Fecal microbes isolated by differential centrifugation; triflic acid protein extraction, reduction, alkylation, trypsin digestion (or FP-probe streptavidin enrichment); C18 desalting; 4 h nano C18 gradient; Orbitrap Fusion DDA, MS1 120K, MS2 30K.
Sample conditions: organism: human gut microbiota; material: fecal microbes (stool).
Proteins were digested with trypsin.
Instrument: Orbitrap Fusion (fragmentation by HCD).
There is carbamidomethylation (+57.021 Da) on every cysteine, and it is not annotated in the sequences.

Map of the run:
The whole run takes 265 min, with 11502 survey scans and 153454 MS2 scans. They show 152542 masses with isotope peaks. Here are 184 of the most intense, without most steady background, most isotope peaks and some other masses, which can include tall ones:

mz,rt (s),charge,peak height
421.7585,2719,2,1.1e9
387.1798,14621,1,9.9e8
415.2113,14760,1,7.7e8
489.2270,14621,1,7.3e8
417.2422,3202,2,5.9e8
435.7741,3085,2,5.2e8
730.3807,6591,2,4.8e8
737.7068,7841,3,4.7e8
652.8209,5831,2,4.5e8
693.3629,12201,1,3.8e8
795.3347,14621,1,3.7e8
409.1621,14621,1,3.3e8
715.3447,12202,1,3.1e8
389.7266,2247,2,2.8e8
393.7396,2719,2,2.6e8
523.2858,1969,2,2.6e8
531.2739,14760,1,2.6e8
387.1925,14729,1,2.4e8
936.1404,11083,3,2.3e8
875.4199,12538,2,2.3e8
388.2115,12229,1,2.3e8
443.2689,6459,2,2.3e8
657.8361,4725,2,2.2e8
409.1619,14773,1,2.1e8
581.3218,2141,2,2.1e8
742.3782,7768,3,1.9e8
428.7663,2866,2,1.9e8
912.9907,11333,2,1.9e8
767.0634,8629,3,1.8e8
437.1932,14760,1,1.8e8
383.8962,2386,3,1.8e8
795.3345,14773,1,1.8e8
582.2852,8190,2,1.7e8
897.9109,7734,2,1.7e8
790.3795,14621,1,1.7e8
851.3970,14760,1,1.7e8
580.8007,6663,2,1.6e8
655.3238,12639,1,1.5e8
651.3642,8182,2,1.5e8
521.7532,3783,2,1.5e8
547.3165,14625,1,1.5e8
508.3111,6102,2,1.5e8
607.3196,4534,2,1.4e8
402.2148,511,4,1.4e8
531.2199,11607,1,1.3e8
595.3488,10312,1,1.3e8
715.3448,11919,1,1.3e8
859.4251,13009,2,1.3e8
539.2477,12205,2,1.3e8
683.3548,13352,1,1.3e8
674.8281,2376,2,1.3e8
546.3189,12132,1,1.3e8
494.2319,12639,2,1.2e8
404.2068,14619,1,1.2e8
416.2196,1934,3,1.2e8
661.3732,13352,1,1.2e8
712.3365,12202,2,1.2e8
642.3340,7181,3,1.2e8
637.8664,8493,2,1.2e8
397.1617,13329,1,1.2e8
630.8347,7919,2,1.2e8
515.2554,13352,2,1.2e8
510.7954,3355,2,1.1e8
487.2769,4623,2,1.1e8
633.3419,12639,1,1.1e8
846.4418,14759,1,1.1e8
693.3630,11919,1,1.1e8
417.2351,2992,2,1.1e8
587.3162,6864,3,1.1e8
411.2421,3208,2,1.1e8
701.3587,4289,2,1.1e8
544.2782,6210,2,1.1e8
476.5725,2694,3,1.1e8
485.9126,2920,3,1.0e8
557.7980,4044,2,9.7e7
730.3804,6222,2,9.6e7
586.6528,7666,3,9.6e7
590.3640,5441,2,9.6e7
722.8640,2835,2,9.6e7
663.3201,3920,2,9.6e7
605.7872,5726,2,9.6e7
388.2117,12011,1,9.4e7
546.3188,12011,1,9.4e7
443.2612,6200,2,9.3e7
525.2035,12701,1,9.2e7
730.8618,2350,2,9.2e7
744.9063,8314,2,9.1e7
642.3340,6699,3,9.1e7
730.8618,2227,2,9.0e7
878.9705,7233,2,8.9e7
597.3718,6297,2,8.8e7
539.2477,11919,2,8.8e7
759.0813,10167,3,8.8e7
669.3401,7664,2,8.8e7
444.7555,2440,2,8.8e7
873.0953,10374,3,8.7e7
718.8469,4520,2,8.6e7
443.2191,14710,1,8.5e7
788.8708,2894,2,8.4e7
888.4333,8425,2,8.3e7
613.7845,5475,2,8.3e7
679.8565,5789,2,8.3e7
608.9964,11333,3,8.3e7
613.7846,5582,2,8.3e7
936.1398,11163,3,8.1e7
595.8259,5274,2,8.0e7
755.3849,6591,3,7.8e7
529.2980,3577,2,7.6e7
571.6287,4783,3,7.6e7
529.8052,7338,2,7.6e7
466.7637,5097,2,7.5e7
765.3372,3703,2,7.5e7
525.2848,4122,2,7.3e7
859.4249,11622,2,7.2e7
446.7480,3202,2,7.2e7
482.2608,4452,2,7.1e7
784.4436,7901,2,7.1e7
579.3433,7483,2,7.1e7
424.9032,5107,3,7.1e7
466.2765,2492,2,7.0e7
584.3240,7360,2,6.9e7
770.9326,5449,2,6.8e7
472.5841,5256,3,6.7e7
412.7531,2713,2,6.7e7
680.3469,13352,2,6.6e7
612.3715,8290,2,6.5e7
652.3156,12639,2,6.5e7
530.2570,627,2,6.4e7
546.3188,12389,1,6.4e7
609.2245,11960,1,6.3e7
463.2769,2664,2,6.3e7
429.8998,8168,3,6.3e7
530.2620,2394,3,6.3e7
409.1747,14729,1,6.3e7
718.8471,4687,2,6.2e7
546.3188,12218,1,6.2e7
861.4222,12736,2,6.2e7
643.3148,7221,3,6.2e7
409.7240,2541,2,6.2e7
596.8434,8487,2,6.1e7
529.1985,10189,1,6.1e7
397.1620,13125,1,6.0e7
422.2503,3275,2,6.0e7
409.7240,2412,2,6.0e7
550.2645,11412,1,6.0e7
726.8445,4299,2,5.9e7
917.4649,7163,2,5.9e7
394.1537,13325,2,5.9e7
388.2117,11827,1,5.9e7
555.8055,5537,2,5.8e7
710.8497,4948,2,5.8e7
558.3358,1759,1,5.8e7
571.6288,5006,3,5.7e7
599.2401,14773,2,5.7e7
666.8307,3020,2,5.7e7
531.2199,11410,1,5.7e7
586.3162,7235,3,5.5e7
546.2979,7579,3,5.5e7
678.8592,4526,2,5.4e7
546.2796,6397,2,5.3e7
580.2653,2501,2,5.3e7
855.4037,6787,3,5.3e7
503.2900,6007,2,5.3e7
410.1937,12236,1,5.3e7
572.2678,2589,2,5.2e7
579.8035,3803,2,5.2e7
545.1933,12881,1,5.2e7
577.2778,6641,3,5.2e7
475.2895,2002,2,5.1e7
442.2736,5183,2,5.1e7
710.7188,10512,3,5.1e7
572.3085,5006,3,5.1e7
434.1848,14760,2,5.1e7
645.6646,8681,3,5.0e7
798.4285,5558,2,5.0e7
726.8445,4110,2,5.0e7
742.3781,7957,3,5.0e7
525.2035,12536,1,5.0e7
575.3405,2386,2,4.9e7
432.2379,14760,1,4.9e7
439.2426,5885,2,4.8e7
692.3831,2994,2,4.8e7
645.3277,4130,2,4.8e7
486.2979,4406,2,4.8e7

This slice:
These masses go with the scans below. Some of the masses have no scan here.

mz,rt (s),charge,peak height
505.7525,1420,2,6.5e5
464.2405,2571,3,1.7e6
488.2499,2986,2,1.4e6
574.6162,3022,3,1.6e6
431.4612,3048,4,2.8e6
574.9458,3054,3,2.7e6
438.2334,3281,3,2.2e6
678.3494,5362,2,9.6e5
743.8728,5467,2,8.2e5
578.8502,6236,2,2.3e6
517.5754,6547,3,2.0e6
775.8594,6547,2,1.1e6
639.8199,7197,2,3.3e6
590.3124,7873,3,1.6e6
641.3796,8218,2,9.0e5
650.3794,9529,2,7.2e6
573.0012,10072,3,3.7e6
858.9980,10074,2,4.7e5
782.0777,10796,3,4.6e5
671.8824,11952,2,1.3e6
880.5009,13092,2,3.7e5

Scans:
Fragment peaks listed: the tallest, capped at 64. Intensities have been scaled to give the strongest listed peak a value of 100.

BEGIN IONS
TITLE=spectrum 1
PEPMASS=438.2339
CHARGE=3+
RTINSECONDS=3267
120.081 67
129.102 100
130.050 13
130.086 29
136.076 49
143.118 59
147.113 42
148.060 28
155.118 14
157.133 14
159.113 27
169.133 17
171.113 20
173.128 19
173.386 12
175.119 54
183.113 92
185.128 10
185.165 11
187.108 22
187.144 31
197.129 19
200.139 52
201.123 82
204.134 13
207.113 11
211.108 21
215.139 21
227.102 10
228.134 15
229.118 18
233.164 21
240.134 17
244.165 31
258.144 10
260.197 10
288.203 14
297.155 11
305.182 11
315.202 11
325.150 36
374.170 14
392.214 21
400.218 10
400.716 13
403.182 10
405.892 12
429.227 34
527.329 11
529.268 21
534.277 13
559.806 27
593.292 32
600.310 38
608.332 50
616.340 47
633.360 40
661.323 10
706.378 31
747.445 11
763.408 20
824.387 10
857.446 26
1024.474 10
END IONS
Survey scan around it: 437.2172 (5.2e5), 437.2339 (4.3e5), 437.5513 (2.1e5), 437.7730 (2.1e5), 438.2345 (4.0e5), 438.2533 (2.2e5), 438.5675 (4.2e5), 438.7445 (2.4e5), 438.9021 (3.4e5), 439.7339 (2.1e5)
Proposed peptides:
  EVNLGSLAHSTGK - 99%
Fragment annotation:
y1-H2O: 129.102
a2: 201.123
y1: 147.113
b3-H2O: 325.150
y9^2: 429.227
y1-NH3: 130.086
y9: 857.446
y2-NH3: 187.108
y5: 529.268
y4: 392.214
b2-H2O: 211.108
b2: 229.118
int LGS-H2O: 240.134
y2: 204.134
y8^2: 400.716
y11-NH3^2: 534.277
y3: 305.182
int LGS: 258.144

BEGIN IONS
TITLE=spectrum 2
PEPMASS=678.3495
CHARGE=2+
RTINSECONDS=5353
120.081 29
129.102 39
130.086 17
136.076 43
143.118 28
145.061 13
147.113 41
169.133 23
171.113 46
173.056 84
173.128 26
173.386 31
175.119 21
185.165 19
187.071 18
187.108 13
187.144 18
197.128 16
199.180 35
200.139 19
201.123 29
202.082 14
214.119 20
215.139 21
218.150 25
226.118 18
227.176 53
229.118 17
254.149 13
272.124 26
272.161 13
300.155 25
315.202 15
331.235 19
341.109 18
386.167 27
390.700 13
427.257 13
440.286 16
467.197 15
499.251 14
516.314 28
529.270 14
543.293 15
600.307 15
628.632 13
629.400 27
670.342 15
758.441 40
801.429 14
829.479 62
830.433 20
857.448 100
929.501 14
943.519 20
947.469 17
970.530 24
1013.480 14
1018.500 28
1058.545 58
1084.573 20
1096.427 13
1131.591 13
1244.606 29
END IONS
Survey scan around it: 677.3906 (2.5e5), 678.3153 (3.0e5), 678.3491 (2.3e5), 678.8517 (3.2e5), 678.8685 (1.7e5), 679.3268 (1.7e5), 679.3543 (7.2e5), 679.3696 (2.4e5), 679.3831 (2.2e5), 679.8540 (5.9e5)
Relative to scan 1, this peptide measures about 43.00 Da heavier. The peaks in common include that scan's y1, y5 and y9. Shifted by that mass: that scan's b2 to 272.124.
Proposed peptides:
  [Carbamyl]-EVNLGSLAHSTGK - 90%
Fragment annotation:
y9: 857.448
b1: 173.056
y1: 147.113
y1-H2O: 129.102
b3: 386.167
b2: 272.124
y10: 970.530
y11: 1084.573
y1-NH3: 130.086
y6: 600.307
b4: 499.251
y5: 529.270
a1: 145.061
int SLA: 272.161
int SLA-H2O: 254.149
y2-NH3: 187.108

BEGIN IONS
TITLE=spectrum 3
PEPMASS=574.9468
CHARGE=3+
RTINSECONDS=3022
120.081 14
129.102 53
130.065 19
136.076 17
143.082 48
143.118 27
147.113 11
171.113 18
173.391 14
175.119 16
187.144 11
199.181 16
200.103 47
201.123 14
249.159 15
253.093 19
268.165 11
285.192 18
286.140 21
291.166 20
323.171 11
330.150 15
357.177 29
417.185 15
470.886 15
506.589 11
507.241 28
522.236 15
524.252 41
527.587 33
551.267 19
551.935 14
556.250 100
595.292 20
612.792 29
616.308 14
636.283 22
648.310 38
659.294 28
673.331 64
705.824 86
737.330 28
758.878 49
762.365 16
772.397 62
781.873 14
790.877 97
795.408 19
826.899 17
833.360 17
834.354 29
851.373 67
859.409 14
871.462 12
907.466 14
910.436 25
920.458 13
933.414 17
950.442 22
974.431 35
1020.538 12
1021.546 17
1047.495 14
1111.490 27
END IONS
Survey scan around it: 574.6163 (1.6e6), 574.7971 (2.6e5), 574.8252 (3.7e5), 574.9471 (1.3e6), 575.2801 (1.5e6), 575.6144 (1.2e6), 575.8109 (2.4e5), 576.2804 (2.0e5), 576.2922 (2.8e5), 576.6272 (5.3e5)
Proposed peptides:
  VKGDSWVVNTETDGSK picked at isotope +1 - 90%
Fragment annotation:
y8: 851.373
b6: 673.331
b7: 772.397
y1-H2O: 129.102
y8-NH3: 834.354
y7: 737.330
y5: 507.241
y6: 636.283
y9: 950.442
y3: 291.166
b3: 285.192
y9-NH3: 933.414
y8-H2O: 833.360
y8-H2O^2: 417.185
b8: 871.462
y1: 147.113
b3-NH3: 268.165

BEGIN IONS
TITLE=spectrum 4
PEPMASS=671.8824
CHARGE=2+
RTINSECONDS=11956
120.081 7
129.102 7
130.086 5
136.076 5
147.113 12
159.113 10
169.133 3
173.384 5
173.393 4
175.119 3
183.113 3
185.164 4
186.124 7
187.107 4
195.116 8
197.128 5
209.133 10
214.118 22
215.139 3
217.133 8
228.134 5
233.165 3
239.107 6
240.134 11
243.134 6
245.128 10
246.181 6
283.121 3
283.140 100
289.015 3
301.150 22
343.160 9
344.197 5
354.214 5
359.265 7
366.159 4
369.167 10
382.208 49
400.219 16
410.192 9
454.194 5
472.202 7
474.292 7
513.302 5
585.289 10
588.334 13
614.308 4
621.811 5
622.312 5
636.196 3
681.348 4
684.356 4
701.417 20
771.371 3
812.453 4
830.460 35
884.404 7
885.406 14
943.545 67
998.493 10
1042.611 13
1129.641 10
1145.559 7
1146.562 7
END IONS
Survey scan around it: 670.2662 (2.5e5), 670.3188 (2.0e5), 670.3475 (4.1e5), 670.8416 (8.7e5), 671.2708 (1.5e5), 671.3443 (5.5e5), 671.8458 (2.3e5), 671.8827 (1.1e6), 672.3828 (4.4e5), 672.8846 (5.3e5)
Proposed peptides:
  [Carbamyl]-GLSVLELNDLVK - 90%
Fragment annotation:
b3-H2O: 283.140
y8: 943.545
b4-H2O: 382.208
y7: 830.460
b3: 301.150
b2: 214.118
y6: 701.417
b4: 400.219
y5: 588.334
y9: 1042.611
y1: 147.113
int SV-CO: 159.113
y10: 1129.641
int LND: 343.160
y4: 474.292
int ELND: 472.202
y3: 359.265
y1-H2O: 129.102
a2: 186.124
y2: 246.181
int LE: 243.134
int LN: 228.134
y1-NH3: 130.086
b5: 513.302
int SV: 187.107
y7-H2O: 812.453
int LE-CO: 215.139

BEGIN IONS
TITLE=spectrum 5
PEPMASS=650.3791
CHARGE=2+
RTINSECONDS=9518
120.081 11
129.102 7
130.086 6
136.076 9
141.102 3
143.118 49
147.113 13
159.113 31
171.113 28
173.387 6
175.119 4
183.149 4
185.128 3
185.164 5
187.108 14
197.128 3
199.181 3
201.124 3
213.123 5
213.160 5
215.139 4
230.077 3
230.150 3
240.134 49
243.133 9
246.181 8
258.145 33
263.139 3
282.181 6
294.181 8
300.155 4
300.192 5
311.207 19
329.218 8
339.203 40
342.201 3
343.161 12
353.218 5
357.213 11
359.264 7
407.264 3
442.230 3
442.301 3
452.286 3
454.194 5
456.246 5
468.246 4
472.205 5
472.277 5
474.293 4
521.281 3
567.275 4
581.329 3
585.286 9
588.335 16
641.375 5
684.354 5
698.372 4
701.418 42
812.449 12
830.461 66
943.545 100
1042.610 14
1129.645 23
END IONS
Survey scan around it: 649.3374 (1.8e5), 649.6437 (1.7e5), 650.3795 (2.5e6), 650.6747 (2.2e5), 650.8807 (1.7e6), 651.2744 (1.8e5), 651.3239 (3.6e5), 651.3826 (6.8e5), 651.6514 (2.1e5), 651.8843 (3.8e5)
Against scan 4, the neutral mass is about 43.01 Da lighter. Recurring here: scan 4's y3, y4, y5, y6, y7, y8, y9 and y10. Shifted by that mass: that scan's b2 to 171.113, b3 to 258.145, b4 to 357.213.
Proposed peptides:
  GLSVLELNDLVK - 99%
Fragment annotation:
y8: 943.545
y7: 830.461
b3-H2O: 240.134
a2: 143.118
y6: 701.418
b4-H2O: 339.203
b3: 258.145
int SV-CO: 159.113
b2: 171.113
y10: 1129.645
y5: 588.335
int SV: 187.108
y9: 1042.610
y1: 147.113
int LND: 343.161
y7-H2O: 812.449
b4: 357.213
int LE: 243.133
a4: 329.218
y2: 246.181
y3: 359.264
y1-H2O: 129.102
y1-NH3: 130.086
int LSV-H2O: 282.181
int LSV: 300.192
y8^2: 472.277
int VL: 213.160
int LNDL: 456.246
int VL-CO: 185.164
int ELND: 472.205
parent-H2O^2: 641.375
int LE-CO: 215.139
y4: 474.293
b5-H2O: 452.286
int VLE: 342.201
int ND: 230.077
a3: 230.150
b6-H2O: 581.329
int LS: 201.124
int NDLV: 442.230

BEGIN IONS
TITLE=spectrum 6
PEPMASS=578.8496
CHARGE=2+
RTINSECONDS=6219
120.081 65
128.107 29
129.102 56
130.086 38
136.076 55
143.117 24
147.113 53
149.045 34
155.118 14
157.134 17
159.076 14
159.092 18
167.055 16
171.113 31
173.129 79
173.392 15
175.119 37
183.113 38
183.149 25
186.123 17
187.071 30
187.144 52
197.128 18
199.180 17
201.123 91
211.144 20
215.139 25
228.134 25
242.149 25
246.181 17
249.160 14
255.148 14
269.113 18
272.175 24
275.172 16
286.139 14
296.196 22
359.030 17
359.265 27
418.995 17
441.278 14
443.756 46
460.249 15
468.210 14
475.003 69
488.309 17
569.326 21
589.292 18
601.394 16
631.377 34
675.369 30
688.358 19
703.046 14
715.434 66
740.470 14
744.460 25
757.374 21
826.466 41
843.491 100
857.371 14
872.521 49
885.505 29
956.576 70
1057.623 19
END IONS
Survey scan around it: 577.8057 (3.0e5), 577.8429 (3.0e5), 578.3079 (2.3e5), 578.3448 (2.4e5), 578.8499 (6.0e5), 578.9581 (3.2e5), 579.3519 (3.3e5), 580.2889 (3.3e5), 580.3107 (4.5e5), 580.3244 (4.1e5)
Proposed peptides:
  VTIQNLEIVK - 99%
Fragment annotation:
y7: 843.491
b2: 201.123
a2: 173.129
y8: 956.576
y6: 715.434
y1-H2O: 129.102
y1: 147.113
y7-NH3: 826.466
b2-H2O: 183.113
y1-NH3: 130.086
y3: 359.265
b3-H2O: 296.196
y9: 1057.623
y4: 488.309
y2: 246.181
y5: 601.394

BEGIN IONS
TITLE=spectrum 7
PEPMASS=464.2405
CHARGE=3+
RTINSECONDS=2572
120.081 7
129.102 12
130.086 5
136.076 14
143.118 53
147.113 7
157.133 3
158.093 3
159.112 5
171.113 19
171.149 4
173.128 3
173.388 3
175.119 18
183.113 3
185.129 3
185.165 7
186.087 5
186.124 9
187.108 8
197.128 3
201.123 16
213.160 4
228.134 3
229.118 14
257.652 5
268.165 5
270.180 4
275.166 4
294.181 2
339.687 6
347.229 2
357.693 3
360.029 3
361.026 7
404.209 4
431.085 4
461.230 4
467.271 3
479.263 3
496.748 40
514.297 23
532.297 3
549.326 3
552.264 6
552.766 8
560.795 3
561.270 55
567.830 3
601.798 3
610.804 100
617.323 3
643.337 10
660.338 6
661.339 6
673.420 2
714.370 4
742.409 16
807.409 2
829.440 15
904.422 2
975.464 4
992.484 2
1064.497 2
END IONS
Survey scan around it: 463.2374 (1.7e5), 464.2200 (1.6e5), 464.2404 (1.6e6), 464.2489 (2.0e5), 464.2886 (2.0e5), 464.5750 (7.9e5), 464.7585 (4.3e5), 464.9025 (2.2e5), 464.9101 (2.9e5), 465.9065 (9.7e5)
Proposed peptides:
  AVVEANEEAFRR - 99%
Fragment annotation:
y10^2: 610.804
y9^2: 561.270
a2: 143.118
y8^2: 496.748
b2: 171.113
y1: 175.119
int VE-CO: 201.123
int VE: 229.118
y9-H2O^2 13C: 552.766
imm(F): 120.081
y9-H2O^2: 552.264
y5-NH3: 661.339
y11^2: 660.338
y5^2: 339.687
int AN: 186.087
y4^2: 275.166
y8-NH3: 975.464
b3: 270.180
y6^2: 404.209
y7^2: 461.230
y4-NH3: 532.297
y1-NH3: 158.093
y4: 549.326
y10-H2O^2: 601.798
y6: 807.409
y7-NH3: 904.422
y8: 992.484

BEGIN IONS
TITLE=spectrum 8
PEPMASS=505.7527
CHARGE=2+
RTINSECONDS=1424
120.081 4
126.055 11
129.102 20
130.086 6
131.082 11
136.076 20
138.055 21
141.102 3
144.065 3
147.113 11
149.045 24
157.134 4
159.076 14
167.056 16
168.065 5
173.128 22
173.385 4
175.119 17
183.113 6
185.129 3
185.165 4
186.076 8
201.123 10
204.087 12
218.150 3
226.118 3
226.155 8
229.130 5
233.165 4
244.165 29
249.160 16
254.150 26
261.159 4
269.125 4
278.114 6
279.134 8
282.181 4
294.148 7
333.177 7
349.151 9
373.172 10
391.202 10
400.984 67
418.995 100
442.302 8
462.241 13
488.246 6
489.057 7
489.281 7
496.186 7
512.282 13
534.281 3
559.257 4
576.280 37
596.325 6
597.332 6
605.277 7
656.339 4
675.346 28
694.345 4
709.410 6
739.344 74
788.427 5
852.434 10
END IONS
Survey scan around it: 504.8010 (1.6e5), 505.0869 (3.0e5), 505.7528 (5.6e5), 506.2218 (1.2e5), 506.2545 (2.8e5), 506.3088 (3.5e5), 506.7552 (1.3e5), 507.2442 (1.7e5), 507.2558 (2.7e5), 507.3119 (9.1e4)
Proposed peptides:
  ASIYNAM[Oxidation]PK - 99%
Fragment annotation:
y6: 739.344
y5: 576.280
y2: 244.165
y6-CH4SO: 675.346
b3-H2O: 254.150
imm(Y): 136.076
y1-H2O: 129.102
b2: 159.076
y4: 462.241
y5-CH4SO: 512.282
y1: 147.113
a2: 131.082
y3: 391.202
y7: 852.434
int YNA: 349.151
y2-H2O: 226.155
int YNAM[Oxidation]: 496.186
y1-NH3: 130.086
y7-CH4SO: 788.427
y5-NH3: 559.257

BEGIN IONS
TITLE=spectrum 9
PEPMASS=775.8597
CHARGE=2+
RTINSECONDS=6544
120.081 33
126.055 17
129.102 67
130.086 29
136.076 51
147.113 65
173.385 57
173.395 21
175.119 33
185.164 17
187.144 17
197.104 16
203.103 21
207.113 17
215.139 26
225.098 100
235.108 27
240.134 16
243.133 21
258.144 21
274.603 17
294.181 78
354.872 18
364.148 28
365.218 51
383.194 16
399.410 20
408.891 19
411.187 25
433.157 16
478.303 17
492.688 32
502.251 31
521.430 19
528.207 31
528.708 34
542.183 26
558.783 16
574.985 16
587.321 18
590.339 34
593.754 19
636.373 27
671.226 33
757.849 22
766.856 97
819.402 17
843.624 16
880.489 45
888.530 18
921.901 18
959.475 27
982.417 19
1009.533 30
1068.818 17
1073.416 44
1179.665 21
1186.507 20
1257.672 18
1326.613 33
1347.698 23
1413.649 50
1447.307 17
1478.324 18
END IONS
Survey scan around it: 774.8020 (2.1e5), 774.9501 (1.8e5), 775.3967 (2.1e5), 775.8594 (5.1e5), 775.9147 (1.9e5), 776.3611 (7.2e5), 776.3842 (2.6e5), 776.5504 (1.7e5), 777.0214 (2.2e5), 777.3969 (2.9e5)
Proposed peptides:
  HSSDDEPFSALAFK - 99%
Fragment annotation:
b2: 225.098
parent-H2O^2: 766.856
y2: 294.181
y1-H2O: 129.102
y1: 147.113
y3: 365.218
y13: 1413.649
y8: 880.489
b10: 1073.416
b10-H2O^2 13C: 528.708
imm(F): 120.081
y12: 1326.613
b6: 671.226
b9-H2O^2: 492.688
b10-H2O^2: 528.207
y9: 1009.533
y1-NH3: 130.086
y6: 636.373
int FS: 235.108
b5: 542.183
b11: 1186.507
b11^2: 593.754
int PFSALA: 587.321
y4: 478.303
int FS-CO: 207.113
a2: 197.104

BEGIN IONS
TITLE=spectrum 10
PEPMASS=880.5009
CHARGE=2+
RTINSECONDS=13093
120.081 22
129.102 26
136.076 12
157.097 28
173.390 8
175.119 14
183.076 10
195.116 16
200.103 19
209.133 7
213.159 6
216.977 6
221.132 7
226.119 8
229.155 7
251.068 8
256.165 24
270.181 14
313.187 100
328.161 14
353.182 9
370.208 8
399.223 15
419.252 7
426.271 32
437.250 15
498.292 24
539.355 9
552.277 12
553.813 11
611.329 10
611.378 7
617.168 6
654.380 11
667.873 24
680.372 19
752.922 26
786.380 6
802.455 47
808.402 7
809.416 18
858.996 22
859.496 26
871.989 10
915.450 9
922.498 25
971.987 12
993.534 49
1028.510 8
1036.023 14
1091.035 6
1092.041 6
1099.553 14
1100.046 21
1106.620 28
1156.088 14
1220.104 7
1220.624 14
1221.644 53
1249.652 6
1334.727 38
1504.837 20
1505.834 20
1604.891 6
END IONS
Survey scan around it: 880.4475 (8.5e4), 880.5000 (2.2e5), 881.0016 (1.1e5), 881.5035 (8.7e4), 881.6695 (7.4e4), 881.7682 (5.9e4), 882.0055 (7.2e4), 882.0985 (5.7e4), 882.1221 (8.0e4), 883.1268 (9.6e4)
Proposed peptides:
  [Carbamyl]-LVGLLDLALEKDYVR - 85%
Fragment annotation:
b3: 313.187
y10: 1221.644
y8: 993.534
y14^2: 802.455
y11: 1334.727
b4: 426.271
y9: 1106.620
b1: 157.097
y13^2: 752.922
a1: 129.102
y7: 922.498
b2: 256.165
y11^2: 667.873
y13 13C: 1505.834
y13: 1504.837
y5: 680.372
y6: 809.416
y3: 437.250
int GLLD: 399.223
y1: 175.119
int VGL: 270.181
imm(Y): 136.076
y4: 552.277
y9^2: 553.813
b6: 654.380
y10^2: 611.329
parent-NH3^2: 871.989
b5: 539.355

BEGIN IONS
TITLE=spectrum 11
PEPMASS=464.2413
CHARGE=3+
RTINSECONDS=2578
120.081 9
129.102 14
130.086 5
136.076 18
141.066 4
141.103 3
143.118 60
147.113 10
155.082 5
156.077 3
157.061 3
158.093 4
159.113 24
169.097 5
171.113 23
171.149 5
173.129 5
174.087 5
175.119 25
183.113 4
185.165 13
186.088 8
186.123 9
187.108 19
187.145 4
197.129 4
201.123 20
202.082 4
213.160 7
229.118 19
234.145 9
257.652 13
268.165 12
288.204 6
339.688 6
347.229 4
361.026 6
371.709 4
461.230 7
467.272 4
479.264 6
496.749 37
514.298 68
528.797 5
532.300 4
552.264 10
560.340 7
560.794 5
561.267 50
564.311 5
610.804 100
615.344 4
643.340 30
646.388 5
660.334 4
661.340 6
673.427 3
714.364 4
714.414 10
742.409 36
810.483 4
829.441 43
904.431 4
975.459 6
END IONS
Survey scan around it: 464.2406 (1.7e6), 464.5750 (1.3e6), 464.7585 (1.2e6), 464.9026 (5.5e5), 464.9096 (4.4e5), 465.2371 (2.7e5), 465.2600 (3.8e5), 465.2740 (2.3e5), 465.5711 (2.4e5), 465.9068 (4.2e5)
The same precursor as scan 7 and at about the same time. Shared peaks include that scan's b2, y1, y5^2, y7^2, y8^2, y9^2, y10^2 and y11^2.
Proposed peptides:
  AVVEANEEAFRR - 99%
Fragment annotation:
y10^2: 610.804
a2: 143.118
y9^2: 561.267
y8^2: 496.749
y1: 175.119
b2: 171.113
int VE-CO: 201.123
int VE: 229.118
y9-H2O^2: 552.264
imm(F): 120.081
int AN: 186.088
y7^2: 461.230
y8-NH3: 975.459
y5-NH3: 661.340
y5^2: 339.688
y1-NH3: 158.093
y11^2: 660.334
y4-NH3: 532.300
y7-NH3: 904.431

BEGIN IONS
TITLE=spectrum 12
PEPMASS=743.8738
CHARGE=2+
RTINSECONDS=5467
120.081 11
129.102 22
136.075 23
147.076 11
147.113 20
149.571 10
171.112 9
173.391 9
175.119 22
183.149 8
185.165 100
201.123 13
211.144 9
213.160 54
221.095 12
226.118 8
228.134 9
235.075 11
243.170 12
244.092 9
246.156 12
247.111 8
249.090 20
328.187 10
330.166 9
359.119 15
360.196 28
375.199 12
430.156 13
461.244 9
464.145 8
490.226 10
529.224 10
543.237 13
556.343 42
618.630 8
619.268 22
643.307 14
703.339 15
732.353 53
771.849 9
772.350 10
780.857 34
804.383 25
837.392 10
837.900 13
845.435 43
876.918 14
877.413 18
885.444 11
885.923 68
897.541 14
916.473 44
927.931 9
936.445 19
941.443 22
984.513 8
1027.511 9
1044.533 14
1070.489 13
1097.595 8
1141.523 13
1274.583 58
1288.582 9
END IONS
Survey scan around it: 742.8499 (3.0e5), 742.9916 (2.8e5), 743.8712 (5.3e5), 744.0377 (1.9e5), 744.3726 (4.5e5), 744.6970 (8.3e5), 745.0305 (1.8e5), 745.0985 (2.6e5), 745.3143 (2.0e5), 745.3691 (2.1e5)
Proposed peptides:
  IVDDQAILEDEAR - 99%
Fragment annotation:
a2: 185.165
y11: 1274.583
b2: 213.160
y6: 732.353
y8: 916.473
y7: 845.435
y1: 175.119
y5: 619.268
int DDQ: 359.119
y9: 1044.533
int DDQA: 430.156
y2: 246.156
y3: 375.199
b3: 328.187
y4: 490.226
y9-NH3: 1027.511
Probably mixed in: IVM[Oxidation]TPIGTNFAEHTGEVNER (3+), giving b3 360.196, b4 461.244, y6 703.339, y7 804.383, y8 941.443, y9 1070.489, y10 1141.523

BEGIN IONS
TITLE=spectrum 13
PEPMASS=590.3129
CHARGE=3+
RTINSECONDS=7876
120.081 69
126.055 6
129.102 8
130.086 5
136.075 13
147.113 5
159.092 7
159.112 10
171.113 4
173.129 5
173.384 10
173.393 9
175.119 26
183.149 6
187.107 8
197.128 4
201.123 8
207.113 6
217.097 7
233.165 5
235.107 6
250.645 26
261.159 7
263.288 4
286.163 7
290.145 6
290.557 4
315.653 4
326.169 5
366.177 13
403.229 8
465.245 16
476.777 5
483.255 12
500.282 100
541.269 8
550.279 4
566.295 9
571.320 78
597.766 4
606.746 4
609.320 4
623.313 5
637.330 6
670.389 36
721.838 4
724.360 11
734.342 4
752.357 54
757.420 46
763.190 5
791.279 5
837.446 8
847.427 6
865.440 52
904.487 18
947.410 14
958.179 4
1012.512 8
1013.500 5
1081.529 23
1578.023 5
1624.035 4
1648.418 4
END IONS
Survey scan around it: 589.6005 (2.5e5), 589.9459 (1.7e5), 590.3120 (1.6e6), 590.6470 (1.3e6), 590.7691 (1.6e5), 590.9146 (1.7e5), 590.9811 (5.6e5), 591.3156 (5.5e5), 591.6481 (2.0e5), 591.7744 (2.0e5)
Proposed peptides:
  IDHVTGEIFSVAPLDR - 99%
Fragment annotation:
y4: 500.282
y5: 571.320
imm(F): 120.081
b7: 752.357
b8: 865.440
y7: 757.420
y6: 670.389
y1: 175.119
y4^2: 250.645
b10-H2O: 1081.529
y8: 904.487
b4: 465.245
b3: 366.177
y4-NH3: 483.255
a7: 724.360
int SV-CO: 159.112
b5: 566.295
a2: 201.123
b9: 1012.512
a8: 837.446
b10-H2O^2: 541.269
y3: 403.229
int SV: 187.107
int FS-H2O: 217.097
int IF: 261.159
y5^2: 286.163
y2: 290.145
b8-H2O: 847.427
int FS-CO: 207.113
int FS: 235.107
int IF-CO: 233.165
int PLD: 326.169
b6: 623.313
int VA: 171.113
b10^2: 550.279
b7-H2O: 734.342

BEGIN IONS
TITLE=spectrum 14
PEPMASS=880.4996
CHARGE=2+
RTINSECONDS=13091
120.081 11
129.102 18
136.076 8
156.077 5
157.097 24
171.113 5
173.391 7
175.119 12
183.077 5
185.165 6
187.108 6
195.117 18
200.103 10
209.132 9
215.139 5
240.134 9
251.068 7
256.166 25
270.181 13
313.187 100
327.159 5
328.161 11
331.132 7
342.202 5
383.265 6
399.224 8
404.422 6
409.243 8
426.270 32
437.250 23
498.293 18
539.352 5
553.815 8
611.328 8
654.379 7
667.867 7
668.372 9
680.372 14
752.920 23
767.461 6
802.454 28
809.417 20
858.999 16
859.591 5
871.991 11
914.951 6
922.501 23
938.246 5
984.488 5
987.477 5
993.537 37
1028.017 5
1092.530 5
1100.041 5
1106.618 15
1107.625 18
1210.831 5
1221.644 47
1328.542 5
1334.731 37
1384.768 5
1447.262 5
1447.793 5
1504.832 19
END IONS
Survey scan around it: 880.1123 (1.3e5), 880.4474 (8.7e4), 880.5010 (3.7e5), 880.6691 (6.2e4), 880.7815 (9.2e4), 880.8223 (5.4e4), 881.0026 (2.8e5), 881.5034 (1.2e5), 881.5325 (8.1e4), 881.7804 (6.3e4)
The same precursor as scan 10 and at about the same time. The peaks in common include that scan's y9^2, y10, y10^2, y11, y11^2, y13, y13^2 and y14^2.
Proposed peptides:
  [Carbamyl]-LVGLLDLALEKDYVR - 85%
Fragment annotation:
b3: 313.187
y10: 1221.644
y8: 993.537
y11: 1334.731
b4: 426.270
y14^2: 802.454
b2: 256.166
b1: 157.097
y7: 922.501
y3: 437.250
y13^2: 752.920
y6: 809.417
y13: 1504.832
y9 13C: 1107.625
a1: 129.102
y9: 1106.618
y5: 680.372
int VGL: 270.181
y1: 175.119
parent-NH3^2: 871.991
y11^2 13C: 668.372
int GLLD: 399.224
y10^2: 611.328
imm(Y): 136.076
y9^2: 553.815
y11^2: 667.867
b6: 654.379
b7: 767.461
int VGLL: 383.265
int GL: 171.113
int LLD: 342.202
b5: 539.352

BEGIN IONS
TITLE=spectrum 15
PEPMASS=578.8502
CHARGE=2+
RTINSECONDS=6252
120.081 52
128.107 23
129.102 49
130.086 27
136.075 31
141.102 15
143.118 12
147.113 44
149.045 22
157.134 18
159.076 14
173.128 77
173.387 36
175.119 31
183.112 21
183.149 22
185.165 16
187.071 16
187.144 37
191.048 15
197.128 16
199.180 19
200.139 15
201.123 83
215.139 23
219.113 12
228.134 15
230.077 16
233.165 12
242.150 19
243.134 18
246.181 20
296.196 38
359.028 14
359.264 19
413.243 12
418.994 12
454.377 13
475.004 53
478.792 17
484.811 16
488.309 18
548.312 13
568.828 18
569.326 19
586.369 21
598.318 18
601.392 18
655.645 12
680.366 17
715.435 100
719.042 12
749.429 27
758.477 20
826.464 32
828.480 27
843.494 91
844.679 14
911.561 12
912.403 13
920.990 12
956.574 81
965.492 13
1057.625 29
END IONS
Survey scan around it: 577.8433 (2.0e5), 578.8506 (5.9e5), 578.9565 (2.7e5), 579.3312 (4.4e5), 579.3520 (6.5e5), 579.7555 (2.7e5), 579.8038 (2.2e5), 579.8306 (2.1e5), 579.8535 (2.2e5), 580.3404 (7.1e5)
Same precursor as scan 6. Recurring here: scan 6's y2, y3, y4, y5, y6, y7, y8 and y9.
Proposed peptides:
  VTIQNLEIVK - 99%
Fragment annotation:
y6: 715.435
y7: 843.494
b2: 201.123
y8: 956.574
a2: 173.128
y1-H2O: 129.102
y1: 147.113
b3-H2O: 296.196
int TI-CO: 187.144
y7-NH3: 826.464
y9: 1057.625
y1-NH3: 130.086
int TI: 215.139
b2-H2O: 183.112
y2: 246.181
int IQ: 242.150
y3: 359.264
y4: 488.309
y5: 601.392
int LE: 243.134
y8^2: 478.792
int TI-H2O: 197.128
int NL-CO: 200.139
int NL: 228.134
y7-H2O^2: 413.243

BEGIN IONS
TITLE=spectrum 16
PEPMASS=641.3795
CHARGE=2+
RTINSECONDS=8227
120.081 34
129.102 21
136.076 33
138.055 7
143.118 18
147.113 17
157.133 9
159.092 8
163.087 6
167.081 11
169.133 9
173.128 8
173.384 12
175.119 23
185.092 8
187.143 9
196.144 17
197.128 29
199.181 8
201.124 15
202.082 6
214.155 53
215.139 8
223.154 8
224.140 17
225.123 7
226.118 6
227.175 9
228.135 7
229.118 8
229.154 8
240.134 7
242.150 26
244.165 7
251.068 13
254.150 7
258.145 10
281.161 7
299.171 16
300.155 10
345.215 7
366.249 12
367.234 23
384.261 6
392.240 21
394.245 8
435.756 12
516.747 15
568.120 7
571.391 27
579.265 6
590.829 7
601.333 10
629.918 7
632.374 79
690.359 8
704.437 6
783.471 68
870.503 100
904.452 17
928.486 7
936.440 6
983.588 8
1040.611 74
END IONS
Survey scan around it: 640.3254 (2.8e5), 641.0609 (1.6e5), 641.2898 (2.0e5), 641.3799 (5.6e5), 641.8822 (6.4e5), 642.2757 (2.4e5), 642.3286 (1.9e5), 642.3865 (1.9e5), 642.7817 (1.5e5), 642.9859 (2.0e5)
Proposed peptides:
  QLGISPDALVLR - 99%
Fragment annotation:
y8: 870.503
parent-H2O^2: 632.374
y10: 1040.611
y7: 783.471
a2: 214.155
y5: 571.391
b2: 242.150
y1: 175.119
y7^2: 392.240
b2-H2O: 224.140
b3: 299.171
int IS: 201.124
y8^2: 435.756
int SP-H2O: 167.081
int DAL: 300.155
int GIS: 258.145
b4-H2O: 394.245
y9: 983.588
int IS-CO: 173.128
int SP: 185.092
b2-NH3: 225.123
int GIS-H2O: 240.134
b3-H2O: 281.161

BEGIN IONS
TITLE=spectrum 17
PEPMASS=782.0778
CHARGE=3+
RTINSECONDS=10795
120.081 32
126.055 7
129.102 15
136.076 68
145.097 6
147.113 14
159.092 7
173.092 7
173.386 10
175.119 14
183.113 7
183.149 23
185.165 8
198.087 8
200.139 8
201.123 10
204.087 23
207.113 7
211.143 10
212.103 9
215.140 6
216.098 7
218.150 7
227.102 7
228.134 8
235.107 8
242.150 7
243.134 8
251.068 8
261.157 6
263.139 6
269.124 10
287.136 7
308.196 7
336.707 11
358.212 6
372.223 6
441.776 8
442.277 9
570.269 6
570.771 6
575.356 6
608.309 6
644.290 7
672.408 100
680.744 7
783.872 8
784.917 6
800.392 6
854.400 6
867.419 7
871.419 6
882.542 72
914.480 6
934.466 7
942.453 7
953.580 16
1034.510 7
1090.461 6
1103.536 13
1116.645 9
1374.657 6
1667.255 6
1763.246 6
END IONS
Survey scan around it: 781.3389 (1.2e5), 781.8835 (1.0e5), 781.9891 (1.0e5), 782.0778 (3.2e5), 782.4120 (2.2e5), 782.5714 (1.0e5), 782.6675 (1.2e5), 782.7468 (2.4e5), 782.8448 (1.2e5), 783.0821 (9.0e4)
Proposed peptides:
  ATNLDELNAQSAYAPLPPIFAK - 99%
Fragment annotation:
y6: 672.408
y8: 882.542
imm(Y): 136.076
imm(F): 120.081
int PL-CO: 183.149
y9: 953.580
y1-H2O: 129.102
y1: 147.113
y6^2: 336.707
y2-NH3: 201.123
int PL: 211.143
b3-H2O: 269.124
y8^2 13C: 442.277
y10: 1116.645
y2-H2O: 200.139
int AY: 235.107
int TN-H2O: 198.087
y8^2: 441.776
int NL: 228.134
int EL: 243.134
b2: 173.092
int TN: 216.098
b6: 644.290
int PLP: 308.196
int AY-CO: 207.113
b9: 942.453
b3: 287.136
y2: 218.150
y3^2: 183.113
y5: 575.356
b8: 871.419
int PIF: 358.212
int IF: 261.157
int EL-CO: 215.140
a2: 145.097

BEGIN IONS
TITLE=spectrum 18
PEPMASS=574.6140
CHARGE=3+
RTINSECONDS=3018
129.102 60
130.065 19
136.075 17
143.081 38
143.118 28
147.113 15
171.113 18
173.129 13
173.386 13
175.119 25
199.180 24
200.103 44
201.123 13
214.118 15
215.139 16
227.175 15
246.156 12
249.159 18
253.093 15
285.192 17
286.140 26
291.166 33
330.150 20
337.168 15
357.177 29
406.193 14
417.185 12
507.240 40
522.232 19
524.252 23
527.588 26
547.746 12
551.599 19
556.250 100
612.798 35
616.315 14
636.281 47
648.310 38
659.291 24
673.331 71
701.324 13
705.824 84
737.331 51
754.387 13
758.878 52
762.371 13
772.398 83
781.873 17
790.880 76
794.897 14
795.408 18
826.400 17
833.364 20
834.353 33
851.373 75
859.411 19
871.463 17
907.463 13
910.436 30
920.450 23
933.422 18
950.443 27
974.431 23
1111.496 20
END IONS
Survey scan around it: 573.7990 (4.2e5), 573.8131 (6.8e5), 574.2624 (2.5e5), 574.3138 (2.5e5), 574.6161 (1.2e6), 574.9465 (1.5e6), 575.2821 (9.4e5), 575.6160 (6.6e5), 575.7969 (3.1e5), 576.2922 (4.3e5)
Proposed peptides:
  VKGDSWVVNTETDGSK - 99%
Fragment annotation:
b7: 772.398
y8: 851.373
b6: 673.331
y1-H2O: 129.102
y7: 737.331
y6: 636.281
y5: 507.240
y3: 291.166
y8-NH3: 834.353
y9: 950.443
y8-H2O: 833.364
y9-NH3: 933.422
b3: 285.192
b8: 871.463
y1: 147.113
b6^2: 337.168
y4: 406.193
b7-H2O: 754.387
y8-H2O^2: 417.185

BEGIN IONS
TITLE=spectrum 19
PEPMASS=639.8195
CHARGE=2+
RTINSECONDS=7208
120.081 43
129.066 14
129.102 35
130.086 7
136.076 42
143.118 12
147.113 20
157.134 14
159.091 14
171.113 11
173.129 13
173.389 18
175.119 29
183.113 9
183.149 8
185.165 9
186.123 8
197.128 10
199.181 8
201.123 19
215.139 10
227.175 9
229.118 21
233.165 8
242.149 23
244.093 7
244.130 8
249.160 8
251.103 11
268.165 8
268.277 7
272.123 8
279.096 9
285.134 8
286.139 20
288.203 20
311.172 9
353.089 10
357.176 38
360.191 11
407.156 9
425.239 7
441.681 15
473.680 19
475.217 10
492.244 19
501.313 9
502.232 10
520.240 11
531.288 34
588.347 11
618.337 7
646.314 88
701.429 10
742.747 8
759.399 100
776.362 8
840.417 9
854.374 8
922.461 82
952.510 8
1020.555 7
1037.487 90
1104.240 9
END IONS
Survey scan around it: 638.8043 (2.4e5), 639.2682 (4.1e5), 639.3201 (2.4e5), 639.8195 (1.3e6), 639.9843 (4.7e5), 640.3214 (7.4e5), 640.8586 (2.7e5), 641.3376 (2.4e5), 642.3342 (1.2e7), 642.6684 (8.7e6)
Proposed peptides:
  AGLDYLDNELR - 99%
Fragment annotation:
y6: 759.399
y8: 1037.487
y5: 646.314
y7: 922.461
imm(Y): 136.076
b4: 357.176
y4: 531.288
y1: 175.119
b3: 242.149
int LD: 229.118
int GLD: 286.139
y2: 288.203
a5: 492.244
int LD-CO: 201.123
b2: 129.066
int GL-CO: 143.118
int DY-CO: 251.103
int GL: 171.113
b5: 520.240
b5-H2O: 502.232
int DY: 279.096
int NE: 244.093

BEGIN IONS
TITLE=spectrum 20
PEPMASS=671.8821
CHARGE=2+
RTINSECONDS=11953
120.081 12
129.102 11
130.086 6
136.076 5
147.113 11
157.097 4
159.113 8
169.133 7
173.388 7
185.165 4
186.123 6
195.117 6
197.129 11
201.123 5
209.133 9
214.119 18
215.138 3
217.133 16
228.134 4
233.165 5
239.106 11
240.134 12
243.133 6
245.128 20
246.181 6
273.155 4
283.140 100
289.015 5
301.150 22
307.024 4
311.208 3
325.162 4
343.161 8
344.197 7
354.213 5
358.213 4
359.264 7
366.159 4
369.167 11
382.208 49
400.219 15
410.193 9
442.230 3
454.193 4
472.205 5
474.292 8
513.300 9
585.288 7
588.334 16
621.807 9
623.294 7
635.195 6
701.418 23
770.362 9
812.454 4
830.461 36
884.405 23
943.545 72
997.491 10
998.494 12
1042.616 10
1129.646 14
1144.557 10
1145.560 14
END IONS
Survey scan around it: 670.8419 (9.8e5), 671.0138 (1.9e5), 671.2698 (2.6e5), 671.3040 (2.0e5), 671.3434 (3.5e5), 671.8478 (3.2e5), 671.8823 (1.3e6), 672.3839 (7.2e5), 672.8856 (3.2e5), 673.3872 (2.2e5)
The same precursor as scan 4 and at about the same time. Shared peaks include that scan's y3, y4, y5, y6, y7, y8, y9 and y10.
Proposed peptides:
  [Carbamyl]-GLSVLELNDLVK - 85%
Fragment annotation:
b3-H2O: 283.140
y8: 943.545
b4-H2O: 382.208
y7: 830.461
y6: 701.418
b3: 301.150
b2: 214.119
y5: 588.334
b4: 400.219
y10: 1129.646
y1: 147.113
y1-H2O: 129.102
y9: 1042.616
b5: 513.300
y4: 474.292
int LND: 343.161
y3: 359.264
y1-NH3: 130.086
y2: 246.181
a2: 186.123
int LE: 243.133
int LS: 201.123
int ELND: 472.205
y7-H2O: 812.454
a3: 273.155
int LN: 228.134
int LE-CO: 215.138
int NDLV: 442.230

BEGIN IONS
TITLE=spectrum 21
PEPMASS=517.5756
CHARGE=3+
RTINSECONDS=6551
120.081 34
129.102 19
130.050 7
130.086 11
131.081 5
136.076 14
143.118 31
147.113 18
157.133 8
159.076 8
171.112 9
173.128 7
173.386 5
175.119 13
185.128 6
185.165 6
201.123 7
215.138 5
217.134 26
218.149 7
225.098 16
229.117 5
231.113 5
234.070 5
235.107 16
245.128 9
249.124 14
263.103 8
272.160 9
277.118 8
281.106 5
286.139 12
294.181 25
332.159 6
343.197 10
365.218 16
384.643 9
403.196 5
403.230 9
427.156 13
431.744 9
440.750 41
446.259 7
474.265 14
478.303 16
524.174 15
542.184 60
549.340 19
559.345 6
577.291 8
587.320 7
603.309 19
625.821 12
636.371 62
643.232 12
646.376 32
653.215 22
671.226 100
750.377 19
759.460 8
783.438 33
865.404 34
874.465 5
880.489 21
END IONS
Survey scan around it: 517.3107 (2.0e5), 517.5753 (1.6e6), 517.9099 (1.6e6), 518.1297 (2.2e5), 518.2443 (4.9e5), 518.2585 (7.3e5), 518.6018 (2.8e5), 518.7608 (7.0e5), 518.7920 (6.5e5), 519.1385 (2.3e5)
The same neutral mass as scan 9, at another charge and at about the same time. Shared peaks include scan 9's b5, b6, y1, y2, y3, y4, y6 and y8.
Proposed peptides:
  HSSDDEPFSALAFK - 99%
Fragment annotation:
b6: 671.226
y6: 636.371
b5: 542.184
y8^2: 440.750
imm(F): 120.081
y7: 783.438
int PF-CO: 217.134
y2: 294.181
b6-H2O: 653.215
y8: 880.489
y5: 549.340
y1-H2O: 129.102
y1: 147.113
int FS: 235.107
y3: 365.218
b2: 225.098
y4: 478.303
b5-H2O: 524.174
b4: 427.156
a6: 643.232
y1-NH3: 130.086
int SALA: 343.197
int PF: 245.128
b7^2: 384.643
int SAL: 272.160
y8-H2O^2: 431.744
int AL-CO: 157.133
int SA: 159.076
int PFSALA: 587.320
int AL: 185.128
int PFS: 332.159
int SA-CO: 131.081
int PFSA: 403.196

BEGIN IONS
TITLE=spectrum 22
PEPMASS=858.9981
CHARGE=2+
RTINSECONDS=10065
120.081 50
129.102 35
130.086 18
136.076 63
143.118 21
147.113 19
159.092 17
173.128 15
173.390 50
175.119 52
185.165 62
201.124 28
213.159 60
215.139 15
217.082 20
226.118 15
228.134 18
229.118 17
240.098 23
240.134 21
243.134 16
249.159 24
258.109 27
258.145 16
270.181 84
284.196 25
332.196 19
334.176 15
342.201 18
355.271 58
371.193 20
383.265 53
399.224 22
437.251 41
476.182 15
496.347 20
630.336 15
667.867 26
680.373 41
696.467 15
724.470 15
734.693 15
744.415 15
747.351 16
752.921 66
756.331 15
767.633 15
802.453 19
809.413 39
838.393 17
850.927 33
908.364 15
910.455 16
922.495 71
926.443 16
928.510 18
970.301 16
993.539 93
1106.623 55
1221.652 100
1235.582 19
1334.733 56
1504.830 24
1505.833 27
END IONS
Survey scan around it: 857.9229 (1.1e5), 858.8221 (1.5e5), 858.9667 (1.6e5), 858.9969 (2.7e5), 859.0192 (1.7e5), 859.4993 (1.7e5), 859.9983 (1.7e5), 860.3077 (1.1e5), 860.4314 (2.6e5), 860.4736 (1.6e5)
Compared with scan 14, this peptide measures about 43.00 Da lighter. The peaks in common include that scan's y8, y9, y10, y11, y11^2, y13, y13^2 and y14^2. Moved by the same mass: that scan's b2 to 213.159, b3 to 270.181, b4 to 383.265, b5 to 496.347, b7 to 724.470.
Proposed peptides:
  LVGLLDLALEKDYVR - 99%
Fragment annotation:
y10: 1221.652
y8: 993.539
b3: 270.181
y7: 922.495
y13^2: 752.921
imm(Y): 136.076
a2: 185.165
b2: 213.159
a4: 355.271
y11: 1334.733
y9: 1106.623
b4: 383.265
y1: 175.119
y5: 680.373
y3: 437.251
y6: 809.413
int LD-CO: 201.124
y13 13C: 1505.833
y11^2: 667.867
int GLL: 284.196
y13: 1504.830
int GLLD: 399.224
int EK-H2O: 240.134
b5: 496.347
y14^2: 802.453
int LLD: 342.201
int LD: 229.118
int EK: 258.145
int LE: 243.134
y13-NH3^2: 744.415
b7: 724.470
a7: 696.467
int LE-CO: 215.139

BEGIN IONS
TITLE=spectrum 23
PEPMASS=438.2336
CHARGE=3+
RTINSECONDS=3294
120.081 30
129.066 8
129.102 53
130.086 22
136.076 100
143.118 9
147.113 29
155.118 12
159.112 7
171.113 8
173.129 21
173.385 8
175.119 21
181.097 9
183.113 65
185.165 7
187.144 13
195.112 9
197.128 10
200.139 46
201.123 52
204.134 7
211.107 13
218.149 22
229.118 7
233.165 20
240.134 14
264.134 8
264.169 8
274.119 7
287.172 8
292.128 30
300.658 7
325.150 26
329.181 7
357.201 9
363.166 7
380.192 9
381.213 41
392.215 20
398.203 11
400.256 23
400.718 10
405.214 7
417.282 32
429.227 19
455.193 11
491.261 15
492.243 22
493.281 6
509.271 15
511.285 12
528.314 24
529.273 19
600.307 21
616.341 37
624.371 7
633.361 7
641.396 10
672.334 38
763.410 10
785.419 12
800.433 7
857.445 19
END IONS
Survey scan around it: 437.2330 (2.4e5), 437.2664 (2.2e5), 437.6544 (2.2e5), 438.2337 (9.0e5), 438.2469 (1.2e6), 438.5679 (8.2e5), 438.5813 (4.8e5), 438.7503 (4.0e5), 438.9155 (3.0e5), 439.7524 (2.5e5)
The same precursor as scan 1 and at about the same time. Shared peaks include that scan's b2, y1, y2, y4, y5, y8^2, y9 and y9^2.
Proposed peptides:
  EVNLGSLAHSTGK - 99%
Fragment annotation:
y1-H2O: 129.102
a2: 201.123
y1: 147.113
b3-H2O: 325.150
y1-NH3: 130.086
y4: 392.215
y9: 857.445
y9^2: 429.227
y5: 529.273
b2-H2O: 211.107
y8^2: 400.718
y7^2: 357.201
y3-H2O: 287.172
int GSLA: 329.181
y6^2: 300.658
b2: 229.118
y2: 204.134
y8: 800.433

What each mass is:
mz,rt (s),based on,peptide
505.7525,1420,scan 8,ASIYNAM[Oxidation]PK
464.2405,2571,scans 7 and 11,AVVEANEEAFRR
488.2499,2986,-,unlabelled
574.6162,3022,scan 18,VKGDSWVVNTETDGSK
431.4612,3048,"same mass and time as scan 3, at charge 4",VKGDSWVVNTETDGSK picked at isotope +1
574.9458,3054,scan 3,VKGDSWVVNTETDGSK picked at isotope +1
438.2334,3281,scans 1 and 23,EVNLGSLAHSTGK
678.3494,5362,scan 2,[Carbamyl]-EVNLGSLAHSTGK
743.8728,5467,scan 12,IVDDQAILEDEAR
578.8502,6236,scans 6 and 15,VTIQNLEIVK
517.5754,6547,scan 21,HSSDDEPFSALAFK
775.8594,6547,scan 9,HSSDDEPFSALAFK
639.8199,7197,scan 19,AGLDYLDNELR
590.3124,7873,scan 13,IDHVTGEIFSVAPLDR
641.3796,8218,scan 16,QLGISPDALVLR
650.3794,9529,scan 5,GLSVLELNDLVK
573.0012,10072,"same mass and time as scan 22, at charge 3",LVGLLDLALEKDYVR
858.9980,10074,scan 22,LVGLLDLALEKDYVR
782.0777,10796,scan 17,ATNLDELNAQSAYAPLPPIFAK
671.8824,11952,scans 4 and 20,[Carbamyl]-GLSVLELNDLVK
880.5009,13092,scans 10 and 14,[Carbamyl]-LVGLLDLALEKDYVR